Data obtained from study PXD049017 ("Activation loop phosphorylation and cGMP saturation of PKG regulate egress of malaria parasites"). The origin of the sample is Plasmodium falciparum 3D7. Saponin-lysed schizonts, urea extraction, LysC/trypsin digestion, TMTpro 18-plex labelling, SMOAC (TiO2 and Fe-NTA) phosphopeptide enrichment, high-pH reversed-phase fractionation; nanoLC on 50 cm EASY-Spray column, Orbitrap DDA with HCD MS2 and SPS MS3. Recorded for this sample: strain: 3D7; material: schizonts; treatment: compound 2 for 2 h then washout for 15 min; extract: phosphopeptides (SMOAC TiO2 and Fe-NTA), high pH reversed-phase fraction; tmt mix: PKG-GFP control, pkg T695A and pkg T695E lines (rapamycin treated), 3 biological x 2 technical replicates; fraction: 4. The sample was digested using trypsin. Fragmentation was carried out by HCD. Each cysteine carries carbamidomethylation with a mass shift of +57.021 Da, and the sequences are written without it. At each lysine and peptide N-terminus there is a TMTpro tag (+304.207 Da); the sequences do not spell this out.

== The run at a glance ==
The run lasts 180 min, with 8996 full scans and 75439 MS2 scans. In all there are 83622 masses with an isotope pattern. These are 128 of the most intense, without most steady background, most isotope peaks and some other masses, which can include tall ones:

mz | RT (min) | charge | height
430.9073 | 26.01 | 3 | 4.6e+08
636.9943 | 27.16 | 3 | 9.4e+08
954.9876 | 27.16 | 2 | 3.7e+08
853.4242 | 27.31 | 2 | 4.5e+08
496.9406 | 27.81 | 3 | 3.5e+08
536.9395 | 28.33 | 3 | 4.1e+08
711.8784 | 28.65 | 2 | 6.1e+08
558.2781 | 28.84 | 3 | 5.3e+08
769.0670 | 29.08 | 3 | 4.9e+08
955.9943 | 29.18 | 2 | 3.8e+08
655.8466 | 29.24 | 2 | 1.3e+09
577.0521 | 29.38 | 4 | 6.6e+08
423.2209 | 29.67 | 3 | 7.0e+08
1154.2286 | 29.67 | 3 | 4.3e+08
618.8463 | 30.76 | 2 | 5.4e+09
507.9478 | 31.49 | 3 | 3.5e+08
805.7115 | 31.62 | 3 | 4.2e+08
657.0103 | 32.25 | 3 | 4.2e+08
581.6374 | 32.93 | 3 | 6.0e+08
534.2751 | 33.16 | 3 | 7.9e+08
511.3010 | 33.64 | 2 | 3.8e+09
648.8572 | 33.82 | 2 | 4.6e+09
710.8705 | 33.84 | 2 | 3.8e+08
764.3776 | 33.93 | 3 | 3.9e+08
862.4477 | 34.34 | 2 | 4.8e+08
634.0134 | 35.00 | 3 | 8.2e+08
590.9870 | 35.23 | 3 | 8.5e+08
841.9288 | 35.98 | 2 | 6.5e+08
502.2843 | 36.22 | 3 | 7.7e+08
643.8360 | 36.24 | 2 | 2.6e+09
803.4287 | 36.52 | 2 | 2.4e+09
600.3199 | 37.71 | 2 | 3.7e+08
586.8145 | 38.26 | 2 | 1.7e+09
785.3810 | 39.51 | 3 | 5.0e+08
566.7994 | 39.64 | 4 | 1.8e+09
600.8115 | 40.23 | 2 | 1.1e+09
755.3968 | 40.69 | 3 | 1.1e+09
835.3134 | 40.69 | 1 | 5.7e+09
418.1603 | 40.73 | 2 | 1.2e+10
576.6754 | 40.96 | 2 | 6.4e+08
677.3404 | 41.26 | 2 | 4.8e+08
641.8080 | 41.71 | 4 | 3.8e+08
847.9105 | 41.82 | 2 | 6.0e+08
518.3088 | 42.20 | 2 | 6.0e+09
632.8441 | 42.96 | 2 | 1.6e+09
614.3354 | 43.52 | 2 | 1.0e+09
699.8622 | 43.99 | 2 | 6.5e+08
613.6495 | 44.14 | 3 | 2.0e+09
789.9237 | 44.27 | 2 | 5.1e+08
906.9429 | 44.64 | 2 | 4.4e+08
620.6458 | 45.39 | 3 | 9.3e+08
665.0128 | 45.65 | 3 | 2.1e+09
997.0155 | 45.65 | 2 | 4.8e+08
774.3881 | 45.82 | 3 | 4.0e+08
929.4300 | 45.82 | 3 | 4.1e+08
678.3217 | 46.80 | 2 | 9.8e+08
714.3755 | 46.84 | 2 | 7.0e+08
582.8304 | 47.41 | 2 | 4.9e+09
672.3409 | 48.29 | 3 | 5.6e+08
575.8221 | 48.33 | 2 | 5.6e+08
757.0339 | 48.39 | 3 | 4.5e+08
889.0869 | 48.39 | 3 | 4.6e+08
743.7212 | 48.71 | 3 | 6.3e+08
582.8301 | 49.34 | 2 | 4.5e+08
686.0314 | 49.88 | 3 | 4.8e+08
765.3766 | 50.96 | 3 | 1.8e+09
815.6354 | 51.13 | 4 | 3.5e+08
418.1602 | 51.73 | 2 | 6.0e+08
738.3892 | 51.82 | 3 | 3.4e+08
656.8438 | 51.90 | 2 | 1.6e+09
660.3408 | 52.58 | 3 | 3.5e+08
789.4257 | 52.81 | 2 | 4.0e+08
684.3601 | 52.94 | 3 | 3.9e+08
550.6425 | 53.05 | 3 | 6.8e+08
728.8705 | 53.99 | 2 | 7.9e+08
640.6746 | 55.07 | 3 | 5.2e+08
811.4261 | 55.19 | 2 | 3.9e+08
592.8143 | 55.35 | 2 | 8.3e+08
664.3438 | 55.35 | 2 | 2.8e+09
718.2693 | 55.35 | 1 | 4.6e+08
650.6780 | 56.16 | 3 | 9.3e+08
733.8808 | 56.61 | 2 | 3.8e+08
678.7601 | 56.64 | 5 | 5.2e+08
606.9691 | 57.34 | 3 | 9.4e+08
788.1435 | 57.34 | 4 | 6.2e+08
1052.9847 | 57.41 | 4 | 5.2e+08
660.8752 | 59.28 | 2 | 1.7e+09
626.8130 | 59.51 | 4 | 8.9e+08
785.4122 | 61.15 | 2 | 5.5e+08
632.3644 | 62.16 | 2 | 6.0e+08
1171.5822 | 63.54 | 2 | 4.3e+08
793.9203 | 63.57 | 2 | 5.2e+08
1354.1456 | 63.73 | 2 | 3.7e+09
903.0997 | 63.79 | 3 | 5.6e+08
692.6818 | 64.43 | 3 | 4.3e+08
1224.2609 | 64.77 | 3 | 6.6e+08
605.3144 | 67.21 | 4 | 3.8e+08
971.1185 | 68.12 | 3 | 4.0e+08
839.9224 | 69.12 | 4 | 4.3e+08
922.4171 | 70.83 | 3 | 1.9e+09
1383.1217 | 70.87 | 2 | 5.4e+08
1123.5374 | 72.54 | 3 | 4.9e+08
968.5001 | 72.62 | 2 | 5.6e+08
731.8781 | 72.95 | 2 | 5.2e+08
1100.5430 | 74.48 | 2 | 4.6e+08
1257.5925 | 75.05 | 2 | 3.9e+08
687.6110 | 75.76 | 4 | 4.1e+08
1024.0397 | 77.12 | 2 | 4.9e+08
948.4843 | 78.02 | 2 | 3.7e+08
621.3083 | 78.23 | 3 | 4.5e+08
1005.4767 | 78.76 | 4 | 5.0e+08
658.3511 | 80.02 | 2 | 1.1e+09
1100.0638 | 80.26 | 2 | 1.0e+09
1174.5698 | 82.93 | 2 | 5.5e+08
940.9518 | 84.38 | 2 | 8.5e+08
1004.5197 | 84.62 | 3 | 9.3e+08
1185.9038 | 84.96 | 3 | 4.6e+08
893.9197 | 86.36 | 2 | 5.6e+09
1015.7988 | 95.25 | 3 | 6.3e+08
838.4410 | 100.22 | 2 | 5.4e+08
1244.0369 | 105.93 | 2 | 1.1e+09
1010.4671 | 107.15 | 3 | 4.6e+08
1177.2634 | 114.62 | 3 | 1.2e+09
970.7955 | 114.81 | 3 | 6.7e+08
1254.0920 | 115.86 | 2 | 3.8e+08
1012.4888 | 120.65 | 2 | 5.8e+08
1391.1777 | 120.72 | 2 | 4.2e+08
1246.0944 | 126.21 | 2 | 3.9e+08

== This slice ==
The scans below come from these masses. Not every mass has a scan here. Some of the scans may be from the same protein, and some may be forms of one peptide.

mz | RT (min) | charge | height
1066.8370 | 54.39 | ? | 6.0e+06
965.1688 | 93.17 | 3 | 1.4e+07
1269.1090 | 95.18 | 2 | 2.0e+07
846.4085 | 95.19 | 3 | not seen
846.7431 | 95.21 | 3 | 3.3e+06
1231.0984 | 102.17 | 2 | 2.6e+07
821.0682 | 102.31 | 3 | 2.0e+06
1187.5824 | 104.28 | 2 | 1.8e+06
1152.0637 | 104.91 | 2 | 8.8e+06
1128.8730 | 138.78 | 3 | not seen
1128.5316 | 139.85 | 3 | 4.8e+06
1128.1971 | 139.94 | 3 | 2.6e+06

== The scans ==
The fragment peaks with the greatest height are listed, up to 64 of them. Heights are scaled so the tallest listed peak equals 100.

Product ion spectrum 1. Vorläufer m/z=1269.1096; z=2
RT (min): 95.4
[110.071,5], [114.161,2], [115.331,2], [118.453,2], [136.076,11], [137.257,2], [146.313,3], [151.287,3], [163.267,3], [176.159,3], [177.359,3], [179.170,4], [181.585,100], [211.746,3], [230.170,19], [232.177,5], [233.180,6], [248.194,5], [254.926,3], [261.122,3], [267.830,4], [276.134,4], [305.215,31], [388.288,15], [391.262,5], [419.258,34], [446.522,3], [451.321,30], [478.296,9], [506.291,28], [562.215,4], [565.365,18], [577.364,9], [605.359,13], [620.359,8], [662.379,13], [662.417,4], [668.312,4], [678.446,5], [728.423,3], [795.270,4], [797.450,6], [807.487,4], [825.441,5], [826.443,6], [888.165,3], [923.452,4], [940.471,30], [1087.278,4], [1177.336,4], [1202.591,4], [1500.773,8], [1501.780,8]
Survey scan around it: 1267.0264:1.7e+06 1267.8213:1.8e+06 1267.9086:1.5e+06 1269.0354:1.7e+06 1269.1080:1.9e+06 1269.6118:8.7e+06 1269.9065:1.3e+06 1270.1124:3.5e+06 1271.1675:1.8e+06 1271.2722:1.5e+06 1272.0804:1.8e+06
Peak identities: 136.076 (imm Y) | 261.122 (int PY) | 305.215 (whole tag) | 391.262 (a1) | 419.258 (b1) | 451.321 (y1) | 478.296 (a2) | 506.291 (b2) | 565.365 (y2) | 577.364 (a3) | 605.359 (b3) | 662.379 (b4) | 678.446 (y3) | 797.450 (a5) | 807.487 (y4) | 825.441 (b5) | 923.452 (b6-NH3) | 940.471 (b6)
Possible peptides: {"NSVGYDPYAS(+79.97)YEEINK": "weak", "NSVGYDPY(+79.97)ASYEEINK": "very weak", "NSVGYDPYASY(+79.97)EEINK": "very weak"}
The fragments leave the site open.
Protein: Uncharacterized protein (PF3D7_0508600, A0A5K1K8H8)

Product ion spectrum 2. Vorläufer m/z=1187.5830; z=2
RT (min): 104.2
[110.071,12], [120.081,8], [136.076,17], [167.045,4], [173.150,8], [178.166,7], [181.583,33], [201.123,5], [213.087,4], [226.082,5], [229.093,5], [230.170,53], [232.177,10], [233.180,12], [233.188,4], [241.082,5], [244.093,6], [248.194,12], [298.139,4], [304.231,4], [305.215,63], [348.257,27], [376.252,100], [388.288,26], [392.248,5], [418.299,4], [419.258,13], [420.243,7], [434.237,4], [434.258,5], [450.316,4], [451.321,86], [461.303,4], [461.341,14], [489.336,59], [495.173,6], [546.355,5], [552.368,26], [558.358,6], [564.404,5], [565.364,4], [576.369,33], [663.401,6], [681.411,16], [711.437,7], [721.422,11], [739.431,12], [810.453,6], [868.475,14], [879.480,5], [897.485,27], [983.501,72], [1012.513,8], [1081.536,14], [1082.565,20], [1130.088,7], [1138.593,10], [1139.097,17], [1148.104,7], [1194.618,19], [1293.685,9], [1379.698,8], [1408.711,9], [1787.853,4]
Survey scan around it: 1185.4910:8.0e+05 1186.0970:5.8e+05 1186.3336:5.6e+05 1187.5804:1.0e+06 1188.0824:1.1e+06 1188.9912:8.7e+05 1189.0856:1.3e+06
Peak identities: 136.076 (imm Y) | 201.123 (int IS) | 305.215 (whole tag) | 348.257 (a1) | 376.252 (b1) | 451.321 (y1) | 461.341 (a2) | 489.336 (b2) | 495.173 (int SYED) | 552.368 (y2) | 558.358 (b3-H2O) | 576.369 (b3) | 663.401 (y3-H2O) | 681.411 (y3) | 711.437 (a4) | 721.422 (b4-H2O) | 739.431 (b4) | 810.453 (y4) | 868.475 (b5) | 879.480 (y5-H2O) | 897.485 (y5) | 983.501 (b6) | 1012.513 (y6) | 1081.536 (y7-H3PO4) | 1082.565 (b7) | 1138.593 (prec-H3PO4^2) | 1139.097 (prec-H3PO4^2 13C) | 1194.618 (y8-H3PO4) | 1293.685 (y9-H3PO4) | 1379.698 (b10-H3PO4) | 1408.711 (y10-H3PO4) | 1787.853 (y13-H3PO4)
Possible peptides: {"AISYEDVLS(+79.97)DSEETK": "very strong"}
Protein: Uncharacterized protein (PF3D7_1315500, Q8IEF9)

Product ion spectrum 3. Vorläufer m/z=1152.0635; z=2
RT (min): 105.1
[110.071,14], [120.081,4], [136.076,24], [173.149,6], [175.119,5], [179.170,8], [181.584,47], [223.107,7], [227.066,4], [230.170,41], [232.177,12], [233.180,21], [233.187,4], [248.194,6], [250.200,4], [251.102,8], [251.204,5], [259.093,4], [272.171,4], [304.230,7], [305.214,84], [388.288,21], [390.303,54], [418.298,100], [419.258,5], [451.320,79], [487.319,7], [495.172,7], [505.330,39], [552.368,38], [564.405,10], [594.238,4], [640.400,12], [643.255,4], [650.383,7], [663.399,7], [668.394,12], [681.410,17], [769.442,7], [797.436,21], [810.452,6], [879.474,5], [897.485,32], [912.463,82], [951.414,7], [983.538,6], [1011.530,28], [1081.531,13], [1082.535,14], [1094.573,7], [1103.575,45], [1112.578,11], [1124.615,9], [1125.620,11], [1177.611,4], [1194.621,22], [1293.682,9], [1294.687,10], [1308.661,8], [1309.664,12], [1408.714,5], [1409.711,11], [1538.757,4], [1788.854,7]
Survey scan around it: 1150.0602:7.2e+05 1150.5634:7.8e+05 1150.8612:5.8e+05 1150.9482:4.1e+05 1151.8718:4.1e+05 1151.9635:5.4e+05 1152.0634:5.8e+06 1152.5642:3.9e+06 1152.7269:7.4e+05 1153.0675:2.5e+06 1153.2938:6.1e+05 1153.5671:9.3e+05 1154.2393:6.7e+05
Against scan 2, this peptide measures about 71.04 Da lighter. Shared peaks include that scan's y1, y2, y3, y4 and y5. Moved by the same mass: scan 2's b2 to 418.298 (b1 here), b3 to 505.330 (b2 here), b4 to 668.394 (b3 here), b5 to 797.436 (b4 here), b6 to 912.463 (b5 here).
Peak identities: 136.076 (imm Y) | 223.107 (int SY-CO) | 251.102 (int SY) | 259.093 (int EE) | 305.214 (whole tag) | 390.303 (a1) | 418.298 (b1) | 451.320 (y1) | 487.319 (b2-H2O) | 495.172 (int SYED) | 505.330 (b2) | 552.368 (y2) | 640.400 (a3) | 650.383 (b3-H2O) | 663.399 (y3-H2O) | 668.394 (b3) | 681.410 (y3) | 769.442 (a4) | 797.436 (b4) | 810.452 (y4) | 879.474 (y5-H2O) | 897.485 (y5) | 912.463 (b5) | 983.538 (a6) | 1011.530 (b6) | 1081.531 (y7-H3PO4) | 1082.535 (y7-H3PO4 13C) | 1124.615 (b7) | 1125.620 (b7 13C) | 1194.621 (y8-H3PO4) | 1293.682 (y9-H3PO4) | 1294.687 (y9-H3PO4 13C) | 1308.661 (b9-H3PO4) | 1408.714 (y10-H3PO4)
Possible peptides: {"ISYEDVLS(+79.97)DSEETK": "very strong"}
Protein: Uncharacterized protein (PF3D7_1315500, Q8IEF9)

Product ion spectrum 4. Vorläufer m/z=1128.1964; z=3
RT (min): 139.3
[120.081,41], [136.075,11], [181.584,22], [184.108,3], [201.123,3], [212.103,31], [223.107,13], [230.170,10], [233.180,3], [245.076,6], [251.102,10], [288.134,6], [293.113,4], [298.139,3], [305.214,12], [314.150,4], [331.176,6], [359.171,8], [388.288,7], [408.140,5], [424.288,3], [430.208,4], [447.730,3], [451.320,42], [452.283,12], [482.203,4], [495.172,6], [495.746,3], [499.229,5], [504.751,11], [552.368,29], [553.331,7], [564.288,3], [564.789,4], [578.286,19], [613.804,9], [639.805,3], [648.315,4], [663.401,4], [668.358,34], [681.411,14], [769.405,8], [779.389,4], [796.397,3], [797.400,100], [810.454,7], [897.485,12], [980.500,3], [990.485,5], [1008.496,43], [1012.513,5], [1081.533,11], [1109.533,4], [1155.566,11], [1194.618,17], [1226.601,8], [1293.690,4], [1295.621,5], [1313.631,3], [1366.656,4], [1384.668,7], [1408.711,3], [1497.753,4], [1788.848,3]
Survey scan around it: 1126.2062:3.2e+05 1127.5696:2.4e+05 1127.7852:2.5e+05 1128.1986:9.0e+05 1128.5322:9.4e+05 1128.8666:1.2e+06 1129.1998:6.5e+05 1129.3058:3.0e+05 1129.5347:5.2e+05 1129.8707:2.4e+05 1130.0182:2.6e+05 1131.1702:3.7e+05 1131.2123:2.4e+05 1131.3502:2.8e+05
Against scan 2, the neutral mass is about 1008.42 Da heavier. Shared peaks include scan 2's y1, y2, y3, y4, y5 and y6. Shifted by that mass: that scan's b1 to 1384.668 (b10 here), b2 to 1497.753 (b11 here).
Peak identities: 120.081 (imm F) | 136.075 (imm Y) | 184.108 (int PN-CO) | 201.123 (int IS) | 212.103 (int PN) | 223.107 (int SY-CO) | 245.076 (int DE) | 251.102 (int SY) | 293.113 (int YE) | 305.214 (whole tag) | 359.171 (int PNF) | 408.140 (int YED) | 424.288 (a1) | 430.208 (int PNFA) | 451.320 (y1) | 452.283 (b1) | 495.172 (int SYED) | 552.368 (y2) | 553.331 (b2) | 663.401 (y3-H2O) | 668.358 (b3) | 681.411 (y3) | 769.405 (a4) | 779.389 (b4-H2O) | 797.400 (b4) | 810.454 (y4) | 897.485 (y5) | 980.500 (a6) | 990.485 (b6-H2O) | 1008.496 (b6) | 1012.513 (y6) | 1081.533 (y7-H3PO4) | 1155.566 (b7) | 1194.618 (y8-H3PO4) | 1226.601 (b8) | 1293.690 (y9-H3PO4) | 1295.621 (b9-H2O) | 1313.631 (b9) | 1366.656 (b10-H2O) | 1384.668 (b10) | 1408.711 (y10-H3PO4) | 1497.753 (b11)
Possible peptides: {"FTDEPNFASAISYEDVLS(+79.97)DSEETK": "very strong"}
Protein: Uncharacterized protein (PF3D7_1315500, Q8IEF9)

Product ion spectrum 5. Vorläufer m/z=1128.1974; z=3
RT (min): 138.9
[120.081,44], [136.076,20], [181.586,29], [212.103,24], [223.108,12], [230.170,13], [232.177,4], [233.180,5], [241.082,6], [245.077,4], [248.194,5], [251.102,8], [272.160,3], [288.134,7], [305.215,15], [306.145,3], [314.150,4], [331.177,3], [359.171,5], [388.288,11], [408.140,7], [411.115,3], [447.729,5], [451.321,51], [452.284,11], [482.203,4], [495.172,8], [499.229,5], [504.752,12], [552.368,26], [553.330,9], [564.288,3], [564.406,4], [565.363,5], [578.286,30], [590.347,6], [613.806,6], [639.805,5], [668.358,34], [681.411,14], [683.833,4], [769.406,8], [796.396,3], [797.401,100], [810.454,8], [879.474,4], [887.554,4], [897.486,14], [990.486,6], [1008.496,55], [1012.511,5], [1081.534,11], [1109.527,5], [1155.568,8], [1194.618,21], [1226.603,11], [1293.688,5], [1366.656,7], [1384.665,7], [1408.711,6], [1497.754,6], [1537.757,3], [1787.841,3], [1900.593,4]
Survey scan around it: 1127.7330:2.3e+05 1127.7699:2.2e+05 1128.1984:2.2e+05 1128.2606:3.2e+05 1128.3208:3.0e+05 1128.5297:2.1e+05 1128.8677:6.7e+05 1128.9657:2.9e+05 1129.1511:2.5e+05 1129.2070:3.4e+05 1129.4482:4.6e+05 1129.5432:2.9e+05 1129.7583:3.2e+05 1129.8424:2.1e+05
The same precursor as scan 4 and at about the same time. Recurring here: scan 4's b10, b11, y1, y2, y3, y4, y5 and y6.
Peak identities: 120.081 (imm F) | 136.076 (imm Y) | 212.103 (int PN) | 223.108 (int SY-CO) | 245.077 (int DE) | 251.102 (int SY) | 272.160 (int SAI) | 288.134 (int FAS-H2O) | 305.215 (whole tag) | 306.145 (int FAS) | 359.171 (int PNF) | 408.140 (int YED) | 451.321 (y1) | 452.284 (b1) | 495.172 (int SYED) | 552.368 (y2) | 553.330 (b2) | 668.358 (b3) | 681.411 (y3) | 769.406 (a4) | 797.401 (b4) | 810.454 (y4) | 879.474 (y5-H2O) | 897.486 (y5) | 990.486 (b6-H2O) | 1008.496 (b6) | 1012.511 (y6) | 1081.534 (y7-H3PO4) | 1155.568 (b7) | 1194.618 (y8-H3PO4) | 1226.603 (b8) | 1293.688 (y9-H3PO4) | 1366.656 (b10-H2O) | 1384.665 (b10) | 1408.711 (y10-H3PO4) | 1497.754 (b11) | 1537.757 (y11-H3PO4) | 1787.841 (y13-H3PO4)
Possible peptides: {"FTDEPNFASAISYEDVLS(+79.97)DSEETK": "very strong"}
Protein: Uncharacterized protein (PF3D7_1315500, Q8IEF9)

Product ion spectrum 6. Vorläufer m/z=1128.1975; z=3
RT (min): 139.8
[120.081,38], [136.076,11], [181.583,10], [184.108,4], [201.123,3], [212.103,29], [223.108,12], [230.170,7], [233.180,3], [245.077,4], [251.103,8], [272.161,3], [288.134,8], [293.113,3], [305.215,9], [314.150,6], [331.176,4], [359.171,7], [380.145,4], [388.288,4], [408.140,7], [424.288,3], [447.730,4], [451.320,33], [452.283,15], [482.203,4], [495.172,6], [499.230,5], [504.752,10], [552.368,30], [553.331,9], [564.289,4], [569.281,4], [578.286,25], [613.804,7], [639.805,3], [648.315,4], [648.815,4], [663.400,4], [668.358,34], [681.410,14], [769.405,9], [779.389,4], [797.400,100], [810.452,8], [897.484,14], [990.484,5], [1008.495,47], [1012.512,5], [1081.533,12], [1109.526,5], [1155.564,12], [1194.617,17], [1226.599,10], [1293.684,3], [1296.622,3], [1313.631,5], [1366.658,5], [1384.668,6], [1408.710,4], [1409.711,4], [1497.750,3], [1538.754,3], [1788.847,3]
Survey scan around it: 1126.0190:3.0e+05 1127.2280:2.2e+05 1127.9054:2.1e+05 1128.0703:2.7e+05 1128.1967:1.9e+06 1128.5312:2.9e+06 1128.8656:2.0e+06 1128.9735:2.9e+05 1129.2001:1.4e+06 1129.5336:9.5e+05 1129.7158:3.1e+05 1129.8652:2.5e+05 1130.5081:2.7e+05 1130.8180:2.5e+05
Same precursor as scan 5. Shared peaks include that scan's b10, b11, y1, y2, y3, y4, y5 and y6.
Peak identities: 120.081 (imm F) | 136.076 (imm Y) | 184.108 (int PN-CO) | 201.123 (int IS) | 212.103 (int PN) | 223.108 (int SY-CO) | 245.077 (int DE) | 251.103 (int SY) | 272.161 (int SAI) | 293.113 (int YE) | 305.215 (whole tag) | 359.171 (int PNF) | 380.145 (int SYE) | 408.140 (int YED) | 424.288 (a1) | 451.320 (y1) | 452.283 (b1) | 495.172 (int SYED) | 552.368 (y2) | 553.331 (b2) | 663.400 (y3-H2O) | 668.358 (b3) | 681.410 (y3) | 769.405 (a4) | 779.389 (b4-H2O) | 797.400 (b4) | 810.452 (y4) | 897.484 (y5) | 990.484 (b6-H2O) | 1008.495 (b6) | 1012.512 (y6) | 1081.533 (y7-H3PO4) | 1155.564 (b7) | 1194.617 (y8-H3PO4) | 1226.599 (b8) | 1293.684 (y9-H3PO4) | 1313.631 (b9) | 1366.658 (b10-H2O) | 1384.668 (b10) | 1408.710 (y10-H3PO4) | 1409.711 (y10-H3PO4 13C) | 1497.750 (b11)
Possible peptides: {"FTDEPNFASAISYEDVLS(+79.97)DSEETK": "very strong"}
Protein: Uncharacterized protein (PF3D7_1315500, Q8IEF9)

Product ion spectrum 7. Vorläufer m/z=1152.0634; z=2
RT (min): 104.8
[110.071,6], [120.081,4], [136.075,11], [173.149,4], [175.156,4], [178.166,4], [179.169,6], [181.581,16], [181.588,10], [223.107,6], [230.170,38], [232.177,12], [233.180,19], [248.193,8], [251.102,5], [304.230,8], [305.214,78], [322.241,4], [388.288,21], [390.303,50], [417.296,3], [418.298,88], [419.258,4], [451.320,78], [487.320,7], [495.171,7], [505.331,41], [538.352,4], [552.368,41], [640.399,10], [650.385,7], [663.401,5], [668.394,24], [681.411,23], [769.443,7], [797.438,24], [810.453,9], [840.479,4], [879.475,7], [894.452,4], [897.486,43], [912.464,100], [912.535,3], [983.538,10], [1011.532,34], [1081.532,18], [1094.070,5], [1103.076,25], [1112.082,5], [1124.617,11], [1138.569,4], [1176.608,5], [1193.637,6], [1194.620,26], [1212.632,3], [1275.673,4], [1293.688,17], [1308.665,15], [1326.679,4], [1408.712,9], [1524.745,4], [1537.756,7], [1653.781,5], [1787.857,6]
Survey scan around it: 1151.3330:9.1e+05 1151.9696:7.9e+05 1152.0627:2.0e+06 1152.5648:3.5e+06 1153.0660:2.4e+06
Same precursor as scan 3 and at about the same time. Recurring here: that scan's b5, b6, b7, y1, y2, y3, y4 and y5.
Peak identities: 136.075 (imm Y) | 223.107 (int SY-CO) | 251.102 (int SY) | 305.214 (whole tag) | 390.303 (a1) | 418.298 (b1) | 451.320 (y1) | 487.320 (b2-H2O) | 495.171 (int SYED) | 505.331 (b2) | 552.368 (y2) | 640.399 (a3) | 650.385 (b3-H2O) | 663.401 (y3-H2O) | 668.394 (b3) | 681.411 (y3) | 769.443 (a4) | 797.438 (b4) | 810.453 (y4) | 879.475 (y5-H2O) | 894.452 (b5-H2O) | 897.486 (y5) | 912.464 (b5) | 983.538 (a6) | 1011.532 (b6) | 1081.532 (y7-H3PO4) | 1103.076 (prec-H3PO4^2) | 1124.617 (b7) | 1193.637 (b8-H3PO4) | 1194.620 (y8-H3PO4) | 1293.688 (y9-H3PO4) | 1308.665 (b9-H3PO4) | 1408.712 (y10-H3PO4) | 1524.745 (b11-H3PO4) | 1537.756 (y11-H3PO4) | 1653.781 (b12-H3PO4) | 1787.857 (y13-H3PO4)
Possible peptides: {"ISYEDVLS(+79.97)DSEETK": "strong"}
Protein: Uncharacterized protein (PF3D7_1315500, Q8IEF9)

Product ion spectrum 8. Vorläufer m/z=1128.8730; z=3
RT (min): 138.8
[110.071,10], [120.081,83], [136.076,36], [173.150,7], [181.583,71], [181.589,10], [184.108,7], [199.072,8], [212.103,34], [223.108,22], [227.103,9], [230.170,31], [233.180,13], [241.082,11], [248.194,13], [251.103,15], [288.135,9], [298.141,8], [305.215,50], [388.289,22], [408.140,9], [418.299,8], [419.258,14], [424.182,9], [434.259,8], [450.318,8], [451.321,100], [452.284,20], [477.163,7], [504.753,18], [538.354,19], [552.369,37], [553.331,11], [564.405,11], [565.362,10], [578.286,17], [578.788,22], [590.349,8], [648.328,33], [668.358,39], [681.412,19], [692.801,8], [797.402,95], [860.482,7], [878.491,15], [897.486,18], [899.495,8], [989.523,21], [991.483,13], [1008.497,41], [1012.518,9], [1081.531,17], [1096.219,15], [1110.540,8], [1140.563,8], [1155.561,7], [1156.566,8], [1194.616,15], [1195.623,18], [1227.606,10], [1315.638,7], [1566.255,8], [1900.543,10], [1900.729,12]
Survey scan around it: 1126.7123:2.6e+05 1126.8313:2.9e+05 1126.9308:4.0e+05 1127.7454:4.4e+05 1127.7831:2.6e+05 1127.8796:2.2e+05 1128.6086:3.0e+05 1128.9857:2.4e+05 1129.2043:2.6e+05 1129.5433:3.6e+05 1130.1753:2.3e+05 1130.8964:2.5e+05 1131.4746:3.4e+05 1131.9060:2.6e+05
Peak identities: 120.081 (imm F) | 136.076 (imm Y) | 184.108 (int PN-CO) | 212.103 (int PN) | 223.108 (int SY-CO) | 227.103 (int EP) | 251.103 (int SY) | 305.215 (whole tag) | 408.140 (int YED) | 451.321 (y1) | 452.284 (b1) | 552.369 (y2) | 553.331 (b2) | 668.358 (b3) | 681.412 (y3) | 797.402 (b4) | 897.486 (y5) | 1008.497 (b6) | 1012.518 (y6) | 1081.531 (y7-H3PO4) | 1155.561 (b7) | 1156.566 (b7 13C) | 1194.616 (y8-H3PO4) | 1195.623 (y8-H3PO4 13C)
Possible peptides: {"FTDEPNFASAISYEDVLS(+79.97)DSEETK with an M+2 precursor": "strong"}
Protein: Uncharacterized protein (PF3D7_1315500, Q8IEF9)

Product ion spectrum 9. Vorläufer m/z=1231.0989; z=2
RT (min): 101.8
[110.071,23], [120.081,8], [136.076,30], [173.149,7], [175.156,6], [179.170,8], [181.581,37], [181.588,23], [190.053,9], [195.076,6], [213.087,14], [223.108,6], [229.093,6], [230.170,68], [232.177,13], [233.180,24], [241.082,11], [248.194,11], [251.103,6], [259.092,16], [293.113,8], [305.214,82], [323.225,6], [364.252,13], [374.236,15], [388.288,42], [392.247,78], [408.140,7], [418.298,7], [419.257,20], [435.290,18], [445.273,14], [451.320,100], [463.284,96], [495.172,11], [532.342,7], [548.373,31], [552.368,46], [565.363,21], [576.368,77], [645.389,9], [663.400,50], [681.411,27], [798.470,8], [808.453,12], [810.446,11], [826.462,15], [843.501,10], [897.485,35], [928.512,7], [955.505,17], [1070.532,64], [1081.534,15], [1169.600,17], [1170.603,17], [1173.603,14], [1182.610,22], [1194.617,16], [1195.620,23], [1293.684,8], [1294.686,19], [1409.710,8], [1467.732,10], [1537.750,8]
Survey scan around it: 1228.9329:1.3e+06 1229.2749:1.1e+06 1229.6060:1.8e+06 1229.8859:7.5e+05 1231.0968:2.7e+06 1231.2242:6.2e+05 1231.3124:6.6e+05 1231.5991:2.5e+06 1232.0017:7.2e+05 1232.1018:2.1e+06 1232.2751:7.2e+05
Compared with scan 2, the neutral mass is about 87.03 Da heavier. Recurring here: scan 2's y1, y2, y3, y4 and y5. Moved by the same mass: that scan's b1 to 463.284 (b2 here), b2 to 576.368 (b3 here), b3 to 663.400 (b4 here), b4 to 826.462 (b5 here), b5 to 955.505 (b6 here).
Peak identities: 136.076 (imm Y) | 223.108 (int SY-CO) | 241.082 (int EE-H2O) | 251.103 (int SY) | 259.092 (int EE) | 293.113 (int YE) | 305.214 (whole tag) | 364.252 (a1) | 392.247 (b1) | 408.140 (int YED) | 435.290 (a2) | 445.273 (b2-H2O) | 451.320 (y1) | 463.284 (b2) | 495.172 (int SYED) | 548.373 (a3) | 552.368 (y2) | 576.368 (b3) | 645.389 (b4-H2O) | 663.400 (b4) | 681.411 (y3) | 798.470 (a5) | 808.453 (b5-H2O) | 810.446 (y4) | 826.462 (b5) | 897.485 (y5) | 955.505 (b6) | 1070.532 (b7) | 1081.534 (y7-H3PO4) | 1169.600 (b8) | 1170.603 (b8 13C) | 1194.617 (y8-H3PO4) | 1195.620 (y8-H3PO4 13C) | 1293.684 (y9-H3PO4) | 1537.750 (y11-H3PO4)
Possible peptides: {"SAISYEDVLS(+79.97)DSEETK": "very strong"}
Protein: Uncharacterized protein (PF3D7_1315500, Q8IEF9)

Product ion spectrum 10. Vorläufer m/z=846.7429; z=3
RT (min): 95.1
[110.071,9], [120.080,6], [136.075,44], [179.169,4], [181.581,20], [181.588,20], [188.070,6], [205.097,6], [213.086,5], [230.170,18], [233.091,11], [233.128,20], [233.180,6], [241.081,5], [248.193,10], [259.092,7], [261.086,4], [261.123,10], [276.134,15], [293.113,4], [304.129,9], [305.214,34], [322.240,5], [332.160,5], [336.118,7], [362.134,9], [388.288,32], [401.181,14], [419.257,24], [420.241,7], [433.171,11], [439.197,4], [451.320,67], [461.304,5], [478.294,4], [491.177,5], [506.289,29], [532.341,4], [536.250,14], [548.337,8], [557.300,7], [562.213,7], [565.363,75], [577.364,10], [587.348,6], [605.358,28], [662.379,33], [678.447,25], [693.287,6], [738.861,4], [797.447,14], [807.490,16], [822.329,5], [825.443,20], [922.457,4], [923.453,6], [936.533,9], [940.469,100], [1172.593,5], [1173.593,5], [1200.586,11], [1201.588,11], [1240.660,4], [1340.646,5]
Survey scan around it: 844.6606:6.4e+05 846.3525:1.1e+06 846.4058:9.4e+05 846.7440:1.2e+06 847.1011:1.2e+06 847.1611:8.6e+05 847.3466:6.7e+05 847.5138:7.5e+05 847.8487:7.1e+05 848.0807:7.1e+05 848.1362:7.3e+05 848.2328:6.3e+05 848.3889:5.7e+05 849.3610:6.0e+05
Peak identities: 136.075 (imm Y) | 213.086 (int DP) | 233.128 (int PY-CO) | 241.081 (int EE-H2O) | 259.092 (int EE) | 261.123 (int PY) | 293.113 (int YE) | 305.214 (whole tag) | 332.160 (int PYA) | 336.118 (int GYD) | 419.257 (b1) | 433.171 (int GYDP) | 451.320 (y1) | 478.294 (a2) | 506.289 (b2) | 548.337 (y2-NH3) | 565.363 (y2) | 577.364 (a3) | 587.348 (b3-H2O) | 605.358 (b3) | 662.379 (b4) | 678.447 (y3) | 797.447 (a5) | 807.490 (y4) | 825.443 (b5) | 922.457 (b6-H2O) | 923.453 (b6-H2O 13C) | 936.533 (y5) | 940.469 (b6) | 1172.593 (a8) | 1173.593 (a8 13C) | 1200.586 (b8) | 1201.588 (b8 13C) | 1340.646 (b10-H3PO4)
Possible peptides: {"NSVGYDPYAS(+79.97)YEEINK with an M+1 precursor": "strong", "NSVGYDPYASY(+79.97)EEINK with an M+1 precursor": "very weak"}
The fragments leave the site open.
Protein: Uncharacterized protein (PF3D7_0508600, A0A5K1K8H8)

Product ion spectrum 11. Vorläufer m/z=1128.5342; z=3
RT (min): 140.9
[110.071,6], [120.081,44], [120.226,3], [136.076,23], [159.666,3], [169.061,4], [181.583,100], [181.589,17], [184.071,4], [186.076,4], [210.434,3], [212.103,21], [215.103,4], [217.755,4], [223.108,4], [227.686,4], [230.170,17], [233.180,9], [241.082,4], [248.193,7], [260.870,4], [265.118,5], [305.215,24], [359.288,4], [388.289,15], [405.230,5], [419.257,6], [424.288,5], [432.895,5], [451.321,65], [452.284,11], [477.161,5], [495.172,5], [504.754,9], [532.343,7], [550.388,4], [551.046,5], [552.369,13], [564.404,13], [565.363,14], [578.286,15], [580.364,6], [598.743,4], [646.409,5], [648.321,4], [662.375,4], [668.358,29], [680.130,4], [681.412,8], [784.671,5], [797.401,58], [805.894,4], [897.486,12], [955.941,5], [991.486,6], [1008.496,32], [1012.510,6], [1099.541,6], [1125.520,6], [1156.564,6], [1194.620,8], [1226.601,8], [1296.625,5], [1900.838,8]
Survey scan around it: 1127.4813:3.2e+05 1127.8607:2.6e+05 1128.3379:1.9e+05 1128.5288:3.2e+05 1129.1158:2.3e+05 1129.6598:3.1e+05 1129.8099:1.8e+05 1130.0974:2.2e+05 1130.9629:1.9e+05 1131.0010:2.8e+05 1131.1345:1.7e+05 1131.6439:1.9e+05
Peak identities: 120.081 (imm F) | 136.076 (imm Y) | 212.103 (int PN) | 215.103 (int DV) | 305.215 (whole tag) | 424.288 (a1) | 451.321 (y1) | 452.284 (b1) | 495.172 (int SYED) | 552.369 (y2) | 668.358 (b3) | 681.412 (y3) | 797.401 (b4) | 897.486 (y5) | 1008.496 (b6) | 1012.510 (y6) | 1099.541 (y7) | 1194.620 (y8-H2O) | 1226.601 (b8)
Possible peptides: {"FTDEPNFAS(+79.97)AISYEDVLSDSEETK with an M+1 precursor": "weak", "FTDEPNFASAIS(+79.97)YEDVLSDSEETK with an M+1 precursor": "very weak", "FTDEPNFASAISYEDVLS(+79.97)DSEETK with an M+1 precursor": "very weak", "FTDEPNFASAISY(+79.97)EDVLSDSEETK with an M+1 precursor": "very weak"}
The fragments leave the site open.
Protein: Uncharacterized protein (PF3D7_1315500, Q8IEF9)

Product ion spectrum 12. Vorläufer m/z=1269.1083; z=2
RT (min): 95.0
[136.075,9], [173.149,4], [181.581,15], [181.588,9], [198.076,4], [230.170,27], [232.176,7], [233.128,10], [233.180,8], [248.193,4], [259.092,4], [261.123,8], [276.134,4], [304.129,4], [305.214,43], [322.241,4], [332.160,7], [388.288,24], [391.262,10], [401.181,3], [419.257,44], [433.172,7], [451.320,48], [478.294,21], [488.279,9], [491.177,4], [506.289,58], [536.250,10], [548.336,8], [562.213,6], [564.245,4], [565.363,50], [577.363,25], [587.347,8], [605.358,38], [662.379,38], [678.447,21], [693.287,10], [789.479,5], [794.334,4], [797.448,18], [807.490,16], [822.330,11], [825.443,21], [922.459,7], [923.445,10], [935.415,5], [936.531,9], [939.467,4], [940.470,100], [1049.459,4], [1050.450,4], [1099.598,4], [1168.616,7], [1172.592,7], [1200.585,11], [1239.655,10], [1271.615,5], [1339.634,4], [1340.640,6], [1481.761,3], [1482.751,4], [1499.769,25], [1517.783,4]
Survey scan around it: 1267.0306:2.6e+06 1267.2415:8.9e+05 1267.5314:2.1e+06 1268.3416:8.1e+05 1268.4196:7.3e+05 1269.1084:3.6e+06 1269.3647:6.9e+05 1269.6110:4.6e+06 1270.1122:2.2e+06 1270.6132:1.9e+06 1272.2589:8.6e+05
Peak identities: 136.075 (imm Y) | 233.128 (int PY-CO) | 259.092 (int EE) | 261.123 (int PY) | 305.214 (whole tag) | 332.160 (int PYA) | 391.262 (a1) | 419.257 (b1) | 433.172 (int GYDP) | 451.320 (y1) | 478.294 (a2) | 488.279 (b2-H2O) | 506.289 (b2) | 548.336 (y2-NH3) | 565.363 (y2) | 577.363 (a3) | 587.347 (b3-H2O) | 605.358 (b3) | 662.379 (b4) | 678.447 (y3) | 789.479 (y4-H2O) | 797.448 (a5) | 807.490 (y4) | 825.443 (b5) | 922.459 (b6-H2O) | 923.445 (b6-NH3) | 936.531 (y5) | 940.470 (b6) | 1099.598 (y6) | 1168.616 (y7-H3PO4) | 1172.592 (a8) | 1200.585 (b8) | 1239.655 (y8-H3PO4) | 1271.615 (b9) | 1340.640 (b10-H3PO4) | 1499.769 (y10-H3PO4)
Possible peptides: {"NSVGYDPYAS(+79.97)YEEINK": "very strong"}
Protein: Uncharacterized protein (PF3D7_0508600, A0A5K1K8H8)

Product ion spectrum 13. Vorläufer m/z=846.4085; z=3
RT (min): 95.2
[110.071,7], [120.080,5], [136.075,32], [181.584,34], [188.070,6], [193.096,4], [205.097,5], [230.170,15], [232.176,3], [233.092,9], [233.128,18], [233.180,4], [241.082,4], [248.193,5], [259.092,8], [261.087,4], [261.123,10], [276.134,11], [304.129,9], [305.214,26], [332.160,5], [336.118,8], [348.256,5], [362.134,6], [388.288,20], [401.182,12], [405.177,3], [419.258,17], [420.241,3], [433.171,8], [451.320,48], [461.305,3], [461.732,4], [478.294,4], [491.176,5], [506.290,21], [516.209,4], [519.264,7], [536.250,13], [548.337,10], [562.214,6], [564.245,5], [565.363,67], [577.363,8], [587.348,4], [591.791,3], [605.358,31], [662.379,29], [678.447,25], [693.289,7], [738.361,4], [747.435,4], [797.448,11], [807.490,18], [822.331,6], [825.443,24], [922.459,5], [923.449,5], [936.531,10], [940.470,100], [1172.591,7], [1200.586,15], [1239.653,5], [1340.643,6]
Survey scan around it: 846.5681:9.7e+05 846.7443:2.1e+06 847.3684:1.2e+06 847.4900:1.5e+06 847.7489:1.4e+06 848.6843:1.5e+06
Same neutral mass as scan 12, at another charge and at about the same time. Recurring here: scan 12's b5, b6, b8, y1, y2, y3, y4 and y5.
Peak identities: 136.075 (imm Y) | 233.128 (int PY-CO) | 241.082 (int EE-H2O) | 259.092 (int EE) | 261.123 (int PY) | 305.214 (whole tag) | 332.160 (int PYA) | 336.118 (int GYD) | 419.258 (b1) | 433.171 (int GYDP) | 451.320 (y1) | 478.294 (a2) | 506.290 (b2) | 548.337 (y2-NH3) | 565.363 (y2) | 577.363 (a3) | 587.348 (b3-H2O) | 605.358 (b3) | 662.379 (b4) | 678.447 (y3) | 797.448 (a5) | 807.490 (y4) | 825.443 (b5) | 922.459 (b6-H2O) | 923.449 (b6-NH3) | 936.531 (y5) | 940.470 (b6) | 1172.591 (a8) | 1200.586 (b8) | 1239.653 (y8-H3PO4) | 1340.643 (b10-H3PO4)
Possible peptides: {"NSVGYDPYAS(+79.97)YEEINK": "very strong"}
Protein: Uncharacterized protein (PF3D7_0508600, A0A5K1K8H8)

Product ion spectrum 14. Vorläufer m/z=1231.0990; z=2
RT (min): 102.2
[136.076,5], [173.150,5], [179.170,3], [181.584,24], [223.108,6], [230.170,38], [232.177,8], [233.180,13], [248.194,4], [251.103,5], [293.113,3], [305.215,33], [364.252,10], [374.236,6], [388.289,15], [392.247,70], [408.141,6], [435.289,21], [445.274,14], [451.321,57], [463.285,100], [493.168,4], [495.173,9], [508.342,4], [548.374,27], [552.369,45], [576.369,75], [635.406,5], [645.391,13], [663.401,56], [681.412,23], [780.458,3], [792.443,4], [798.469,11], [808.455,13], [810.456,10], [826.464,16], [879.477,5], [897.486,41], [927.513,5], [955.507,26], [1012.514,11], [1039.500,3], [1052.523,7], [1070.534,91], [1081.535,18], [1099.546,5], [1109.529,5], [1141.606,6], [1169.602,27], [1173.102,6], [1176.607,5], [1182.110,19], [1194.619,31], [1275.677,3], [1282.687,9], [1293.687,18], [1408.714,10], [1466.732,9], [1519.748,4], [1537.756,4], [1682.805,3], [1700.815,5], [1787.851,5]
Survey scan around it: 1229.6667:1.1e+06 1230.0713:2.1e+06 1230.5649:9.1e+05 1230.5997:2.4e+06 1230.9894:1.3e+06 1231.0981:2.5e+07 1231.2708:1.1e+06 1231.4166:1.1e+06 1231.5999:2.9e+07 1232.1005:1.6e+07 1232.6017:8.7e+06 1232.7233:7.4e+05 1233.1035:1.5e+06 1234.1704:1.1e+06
Same precursor as scan 9 and at about the same time. Shared peaks include scan 9's b6, b7, b8, y1, y2, y3, y4 and y5.
Peak identities: 136.076 (imm Y) | 223.108 (int SY-CO) | 251.103 (int SY) | 293.113 (int YE) | 305.215 (whole tag) | 364.252 (a1) | 392.247 (b1) | 408.141 (int YED) | 435.289 (a2) | 445.274 (b2-H2O) | 451.321 (y1) | 463.285 (b2) | 495.173 (int SYED) | 548.374 (a3) | 552.369 (y2) | 576.369 (b3) | 635.406 (a4) | 645.391 (b4-H2O) | 663.401 (b4) | 681.412 (y3) | 792.443 (y4-H2O) | 798.469 (a5) | 808.455 (b5-H2O) | 810.456 (y4) | 826.464 (b5) | 879.477 (y5-H2O) | 897.486 (y5) | 927.513 (a6) | 955.507 (b6) | 1012.514 (y6) | 1052.523 (b7-H2O) | 1070.534 (b7) | 1081.535 (y7-H3PO4) | 1141.606 (a8) | 1169.602 (b8) | 1182.110 (prec-H3PO4^2) | 1194.619 (y8-H3PO4) | 1282.687 (b9) | 1293.687 (y9-H3PO4) | 1408.714 (y10-H3PO4) | 1466.732 (b11-H3PO4) | 1537.756 (y11-H3PO4) | 1682.805 (b13-H3PO4) | 1700.815 (y12-H3PO4) | 1787.851 (y13-H3PO4)
Possible peptides: {"SAISYEDVLS(+79.97)DSEETK": "very strong"}
Protein: Uncharacterized protein (PF3D7_1315500, Q8IEF9)

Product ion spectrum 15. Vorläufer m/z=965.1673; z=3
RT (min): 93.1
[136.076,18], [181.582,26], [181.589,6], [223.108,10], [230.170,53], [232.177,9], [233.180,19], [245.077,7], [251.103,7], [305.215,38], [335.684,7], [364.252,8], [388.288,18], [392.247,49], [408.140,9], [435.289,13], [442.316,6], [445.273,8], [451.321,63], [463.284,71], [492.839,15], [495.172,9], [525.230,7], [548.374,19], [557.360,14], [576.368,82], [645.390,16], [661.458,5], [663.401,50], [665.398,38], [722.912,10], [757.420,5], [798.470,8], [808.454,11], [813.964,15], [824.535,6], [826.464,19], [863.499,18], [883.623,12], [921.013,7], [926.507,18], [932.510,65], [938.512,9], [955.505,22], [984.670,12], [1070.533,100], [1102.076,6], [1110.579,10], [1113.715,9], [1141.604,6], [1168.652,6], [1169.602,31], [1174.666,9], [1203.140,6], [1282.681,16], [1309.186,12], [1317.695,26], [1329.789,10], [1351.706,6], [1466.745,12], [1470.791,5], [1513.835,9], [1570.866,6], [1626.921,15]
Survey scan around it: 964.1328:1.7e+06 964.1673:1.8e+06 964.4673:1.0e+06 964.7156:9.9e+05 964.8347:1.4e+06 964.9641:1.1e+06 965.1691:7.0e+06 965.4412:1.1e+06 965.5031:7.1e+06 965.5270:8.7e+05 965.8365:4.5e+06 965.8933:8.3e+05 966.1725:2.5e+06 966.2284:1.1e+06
Relative to scan 14, this peptide measures about 432.30 Da heavier. Shared peaks include that scan's b3, b4, b5, b6, b7, b8, b9 and y1. Moved by the same mass: that scan's y2 to 984.670 (y3 here), y3 to 1113.715 (y4 here), y5 to 1329.789 (y6 here).
Peak identities: 136.076 (imm Y) | 223.108 (int SY-CO) | 245.077 (int ED) | 251.103 (int SY) | 305.215 (whole tag) | 364.252 (a1) | 392.247 (b1) | 408.140 (int YED) | 435.289 (a2) | 442.316 (y2^2) | 445.273 (b2-H2O) | 451.321 (y1) | 463.284 (b2) | 492.839 (y3^2) | 495.172 (int SYED) | 548.374 (a3) | 557.360 (y4^2) | 576.368 (b3) | 645.390 (b4-H2O) | 663.401 (b4) | 665.398 (y6^2) | 722.912 (y7^2) | 757.420 (y8-H3PO4^2) | 798.470 (a5) | 808.454 (b5-H2O) | 813.964 (y9-H3PO4^2) | 826.464 (b5) | 863.499 (y10-H3PO4^2) | 883.623 (y2) | 921.013 (y11-H3PO4^2) | 932.510 (prec-H3PO4^3) | 955.505 (b6) | 984.670 (y3) | 1070.533 (b7) | 1110.579 (y14-H3PO4^2) | 1113.715 (y4) | 1141.604 (a8) | 1169.602 (b8) | 1282.681 (b9) | 1329.789 (y6) | 1351.706 (b10-H3PO4) | 1466.745 (b11-H3PO4) | 1513.835 (y8-H3PO4) | 1626.921 (y9-H3PO4)
Possible peptides: {"SAISYEDVLS(+79.97)DSEETKK": "very strong"}
Protein: Uncharacterized protein (PF3D7_1315500, Q8IEF9)

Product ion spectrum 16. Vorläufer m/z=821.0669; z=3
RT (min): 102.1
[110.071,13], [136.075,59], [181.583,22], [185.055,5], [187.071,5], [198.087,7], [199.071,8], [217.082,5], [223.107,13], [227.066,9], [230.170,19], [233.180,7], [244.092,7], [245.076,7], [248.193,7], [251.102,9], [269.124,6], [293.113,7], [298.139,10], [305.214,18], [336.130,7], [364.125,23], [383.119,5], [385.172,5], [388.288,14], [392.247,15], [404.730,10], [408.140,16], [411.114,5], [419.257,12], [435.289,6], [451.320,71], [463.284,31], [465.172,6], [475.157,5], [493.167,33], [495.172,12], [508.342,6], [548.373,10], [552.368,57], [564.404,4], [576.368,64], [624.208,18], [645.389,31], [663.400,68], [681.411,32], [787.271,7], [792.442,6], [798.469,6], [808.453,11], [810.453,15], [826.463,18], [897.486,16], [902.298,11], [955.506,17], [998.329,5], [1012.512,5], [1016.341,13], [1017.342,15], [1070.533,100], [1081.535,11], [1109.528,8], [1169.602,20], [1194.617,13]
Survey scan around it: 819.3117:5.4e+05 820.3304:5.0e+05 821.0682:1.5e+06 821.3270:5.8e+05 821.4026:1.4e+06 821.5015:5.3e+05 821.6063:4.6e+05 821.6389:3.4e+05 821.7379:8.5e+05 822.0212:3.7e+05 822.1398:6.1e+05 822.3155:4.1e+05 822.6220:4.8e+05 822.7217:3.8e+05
The same neutral mass as scan 9, at another charge and at about the same time. Recurring here: scan 9's b6, b7, b8, y1, y2, y3, y4 and y5.
Peak identities: 136.075 (imm Y) | 199.071 (int SE-H2O) | 217.082 (int SE) | 223.107 (int SY-CO) | 227.066 (int ED-H2O) | 245.076 (int ED) | 251.102 (int SY) | 293.113 (int YE) | 305.214 (whole tag) | 392.247 (b1) | 408.140 (int YED) | 435.289 (a2) | 451.320 (y1) | 463.284 (b2) | 495.172 (int SYED) | 548.373 (a3) | 552.368 (y2) | 576.368 (b3) | 645.389 (b4-H2O) | 663.400 (b4) | 681.411 (y3) | 792.442 (y4-H2O) | 798.469 (a5) | 808.453 (b5-H2O) | 810.453 (y4) | 826.463 (b5) | 897.486 (y5) | 955.506 (b6) | 1012.512 (y6) | 1070.533 (b7) | 1081.535 (y7-H3PO4) | 1169.602 (b8) | 1194.617 (y8-H3PO4)
Possible peptides: {"SAISYEDVLS(+79.97)DSEETK": "very strong"}
Protein: Uncharacterized protein (PF3D7_1315500, Q8IEF9)

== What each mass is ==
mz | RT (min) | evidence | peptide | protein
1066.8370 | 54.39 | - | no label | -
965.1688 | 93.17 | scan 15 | SAISYEDVLS(+79.97)DSEETKK | Uncharacterized protein (Q8IEF9)
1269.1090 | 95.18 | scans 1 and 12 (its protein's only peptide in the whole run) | NSVGYDPYAS(+79.97)YEEINK | Uncharacterized protein (A0A5K1K8H8) (rests on one peptide)
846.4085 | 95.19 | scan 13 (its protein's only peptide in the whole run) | NSVGYDPYAS(+79.97)YEEINK | Uncharacterized protein (A0A5K1K8H8) (rests on one peptide)
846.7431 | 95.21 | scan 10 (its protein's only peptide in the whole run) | NSVGYDPYAS(+79.97)YEEINK with an M+1 precursor (site uncertain) | Uncharacterized protein (A0A5K1K8H8) (rests on one peptide)
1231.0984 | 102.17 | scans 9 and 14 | SAISYEDVLS(+79.97)DSEETK | Uncharacterized protein (Q8IEF9)
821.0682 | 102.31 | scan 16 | SAISYEDVLS(+79.97)DSEETK | Uncharacterized protein (Q8IEF9)
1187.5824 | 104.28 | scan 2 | AISYEDVLS(+79.97)DSEETK | Uncharacterized protein (Q8IEF9)
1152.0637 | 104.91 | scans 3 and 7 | ISYEDVLS(+79.97)DSEETK | Uncharacterized protein (Q8IEF9)
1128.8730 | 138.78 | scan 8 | FTDEPNFASAISYEDVLS(+79.97)DSEETK with an M+2 precursor | Uncharacterized protein (Q8IEF9)
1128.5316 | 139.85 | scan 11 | FTDEPNFAS(+79.97)AISYEDVLSDSEETK with an M+1 precursor (site uncertain) | Uncharacterized protein (Q8IEF9)
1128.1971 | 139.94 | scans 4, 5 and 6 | FTDEPNFASAISYEDVLS(+79.97)DSEETK | Uncharacterized protein (Q8IEF9)

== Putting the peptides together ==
- Scans 2, 3, 4, 5, 6, 7, 8, 9, 11, 14, 15 and 16: 5 peptides of Uncharacterized protein (PF3D7_1315500, Q8IEF9). These scans cover residues 76-100 of its 183 residues.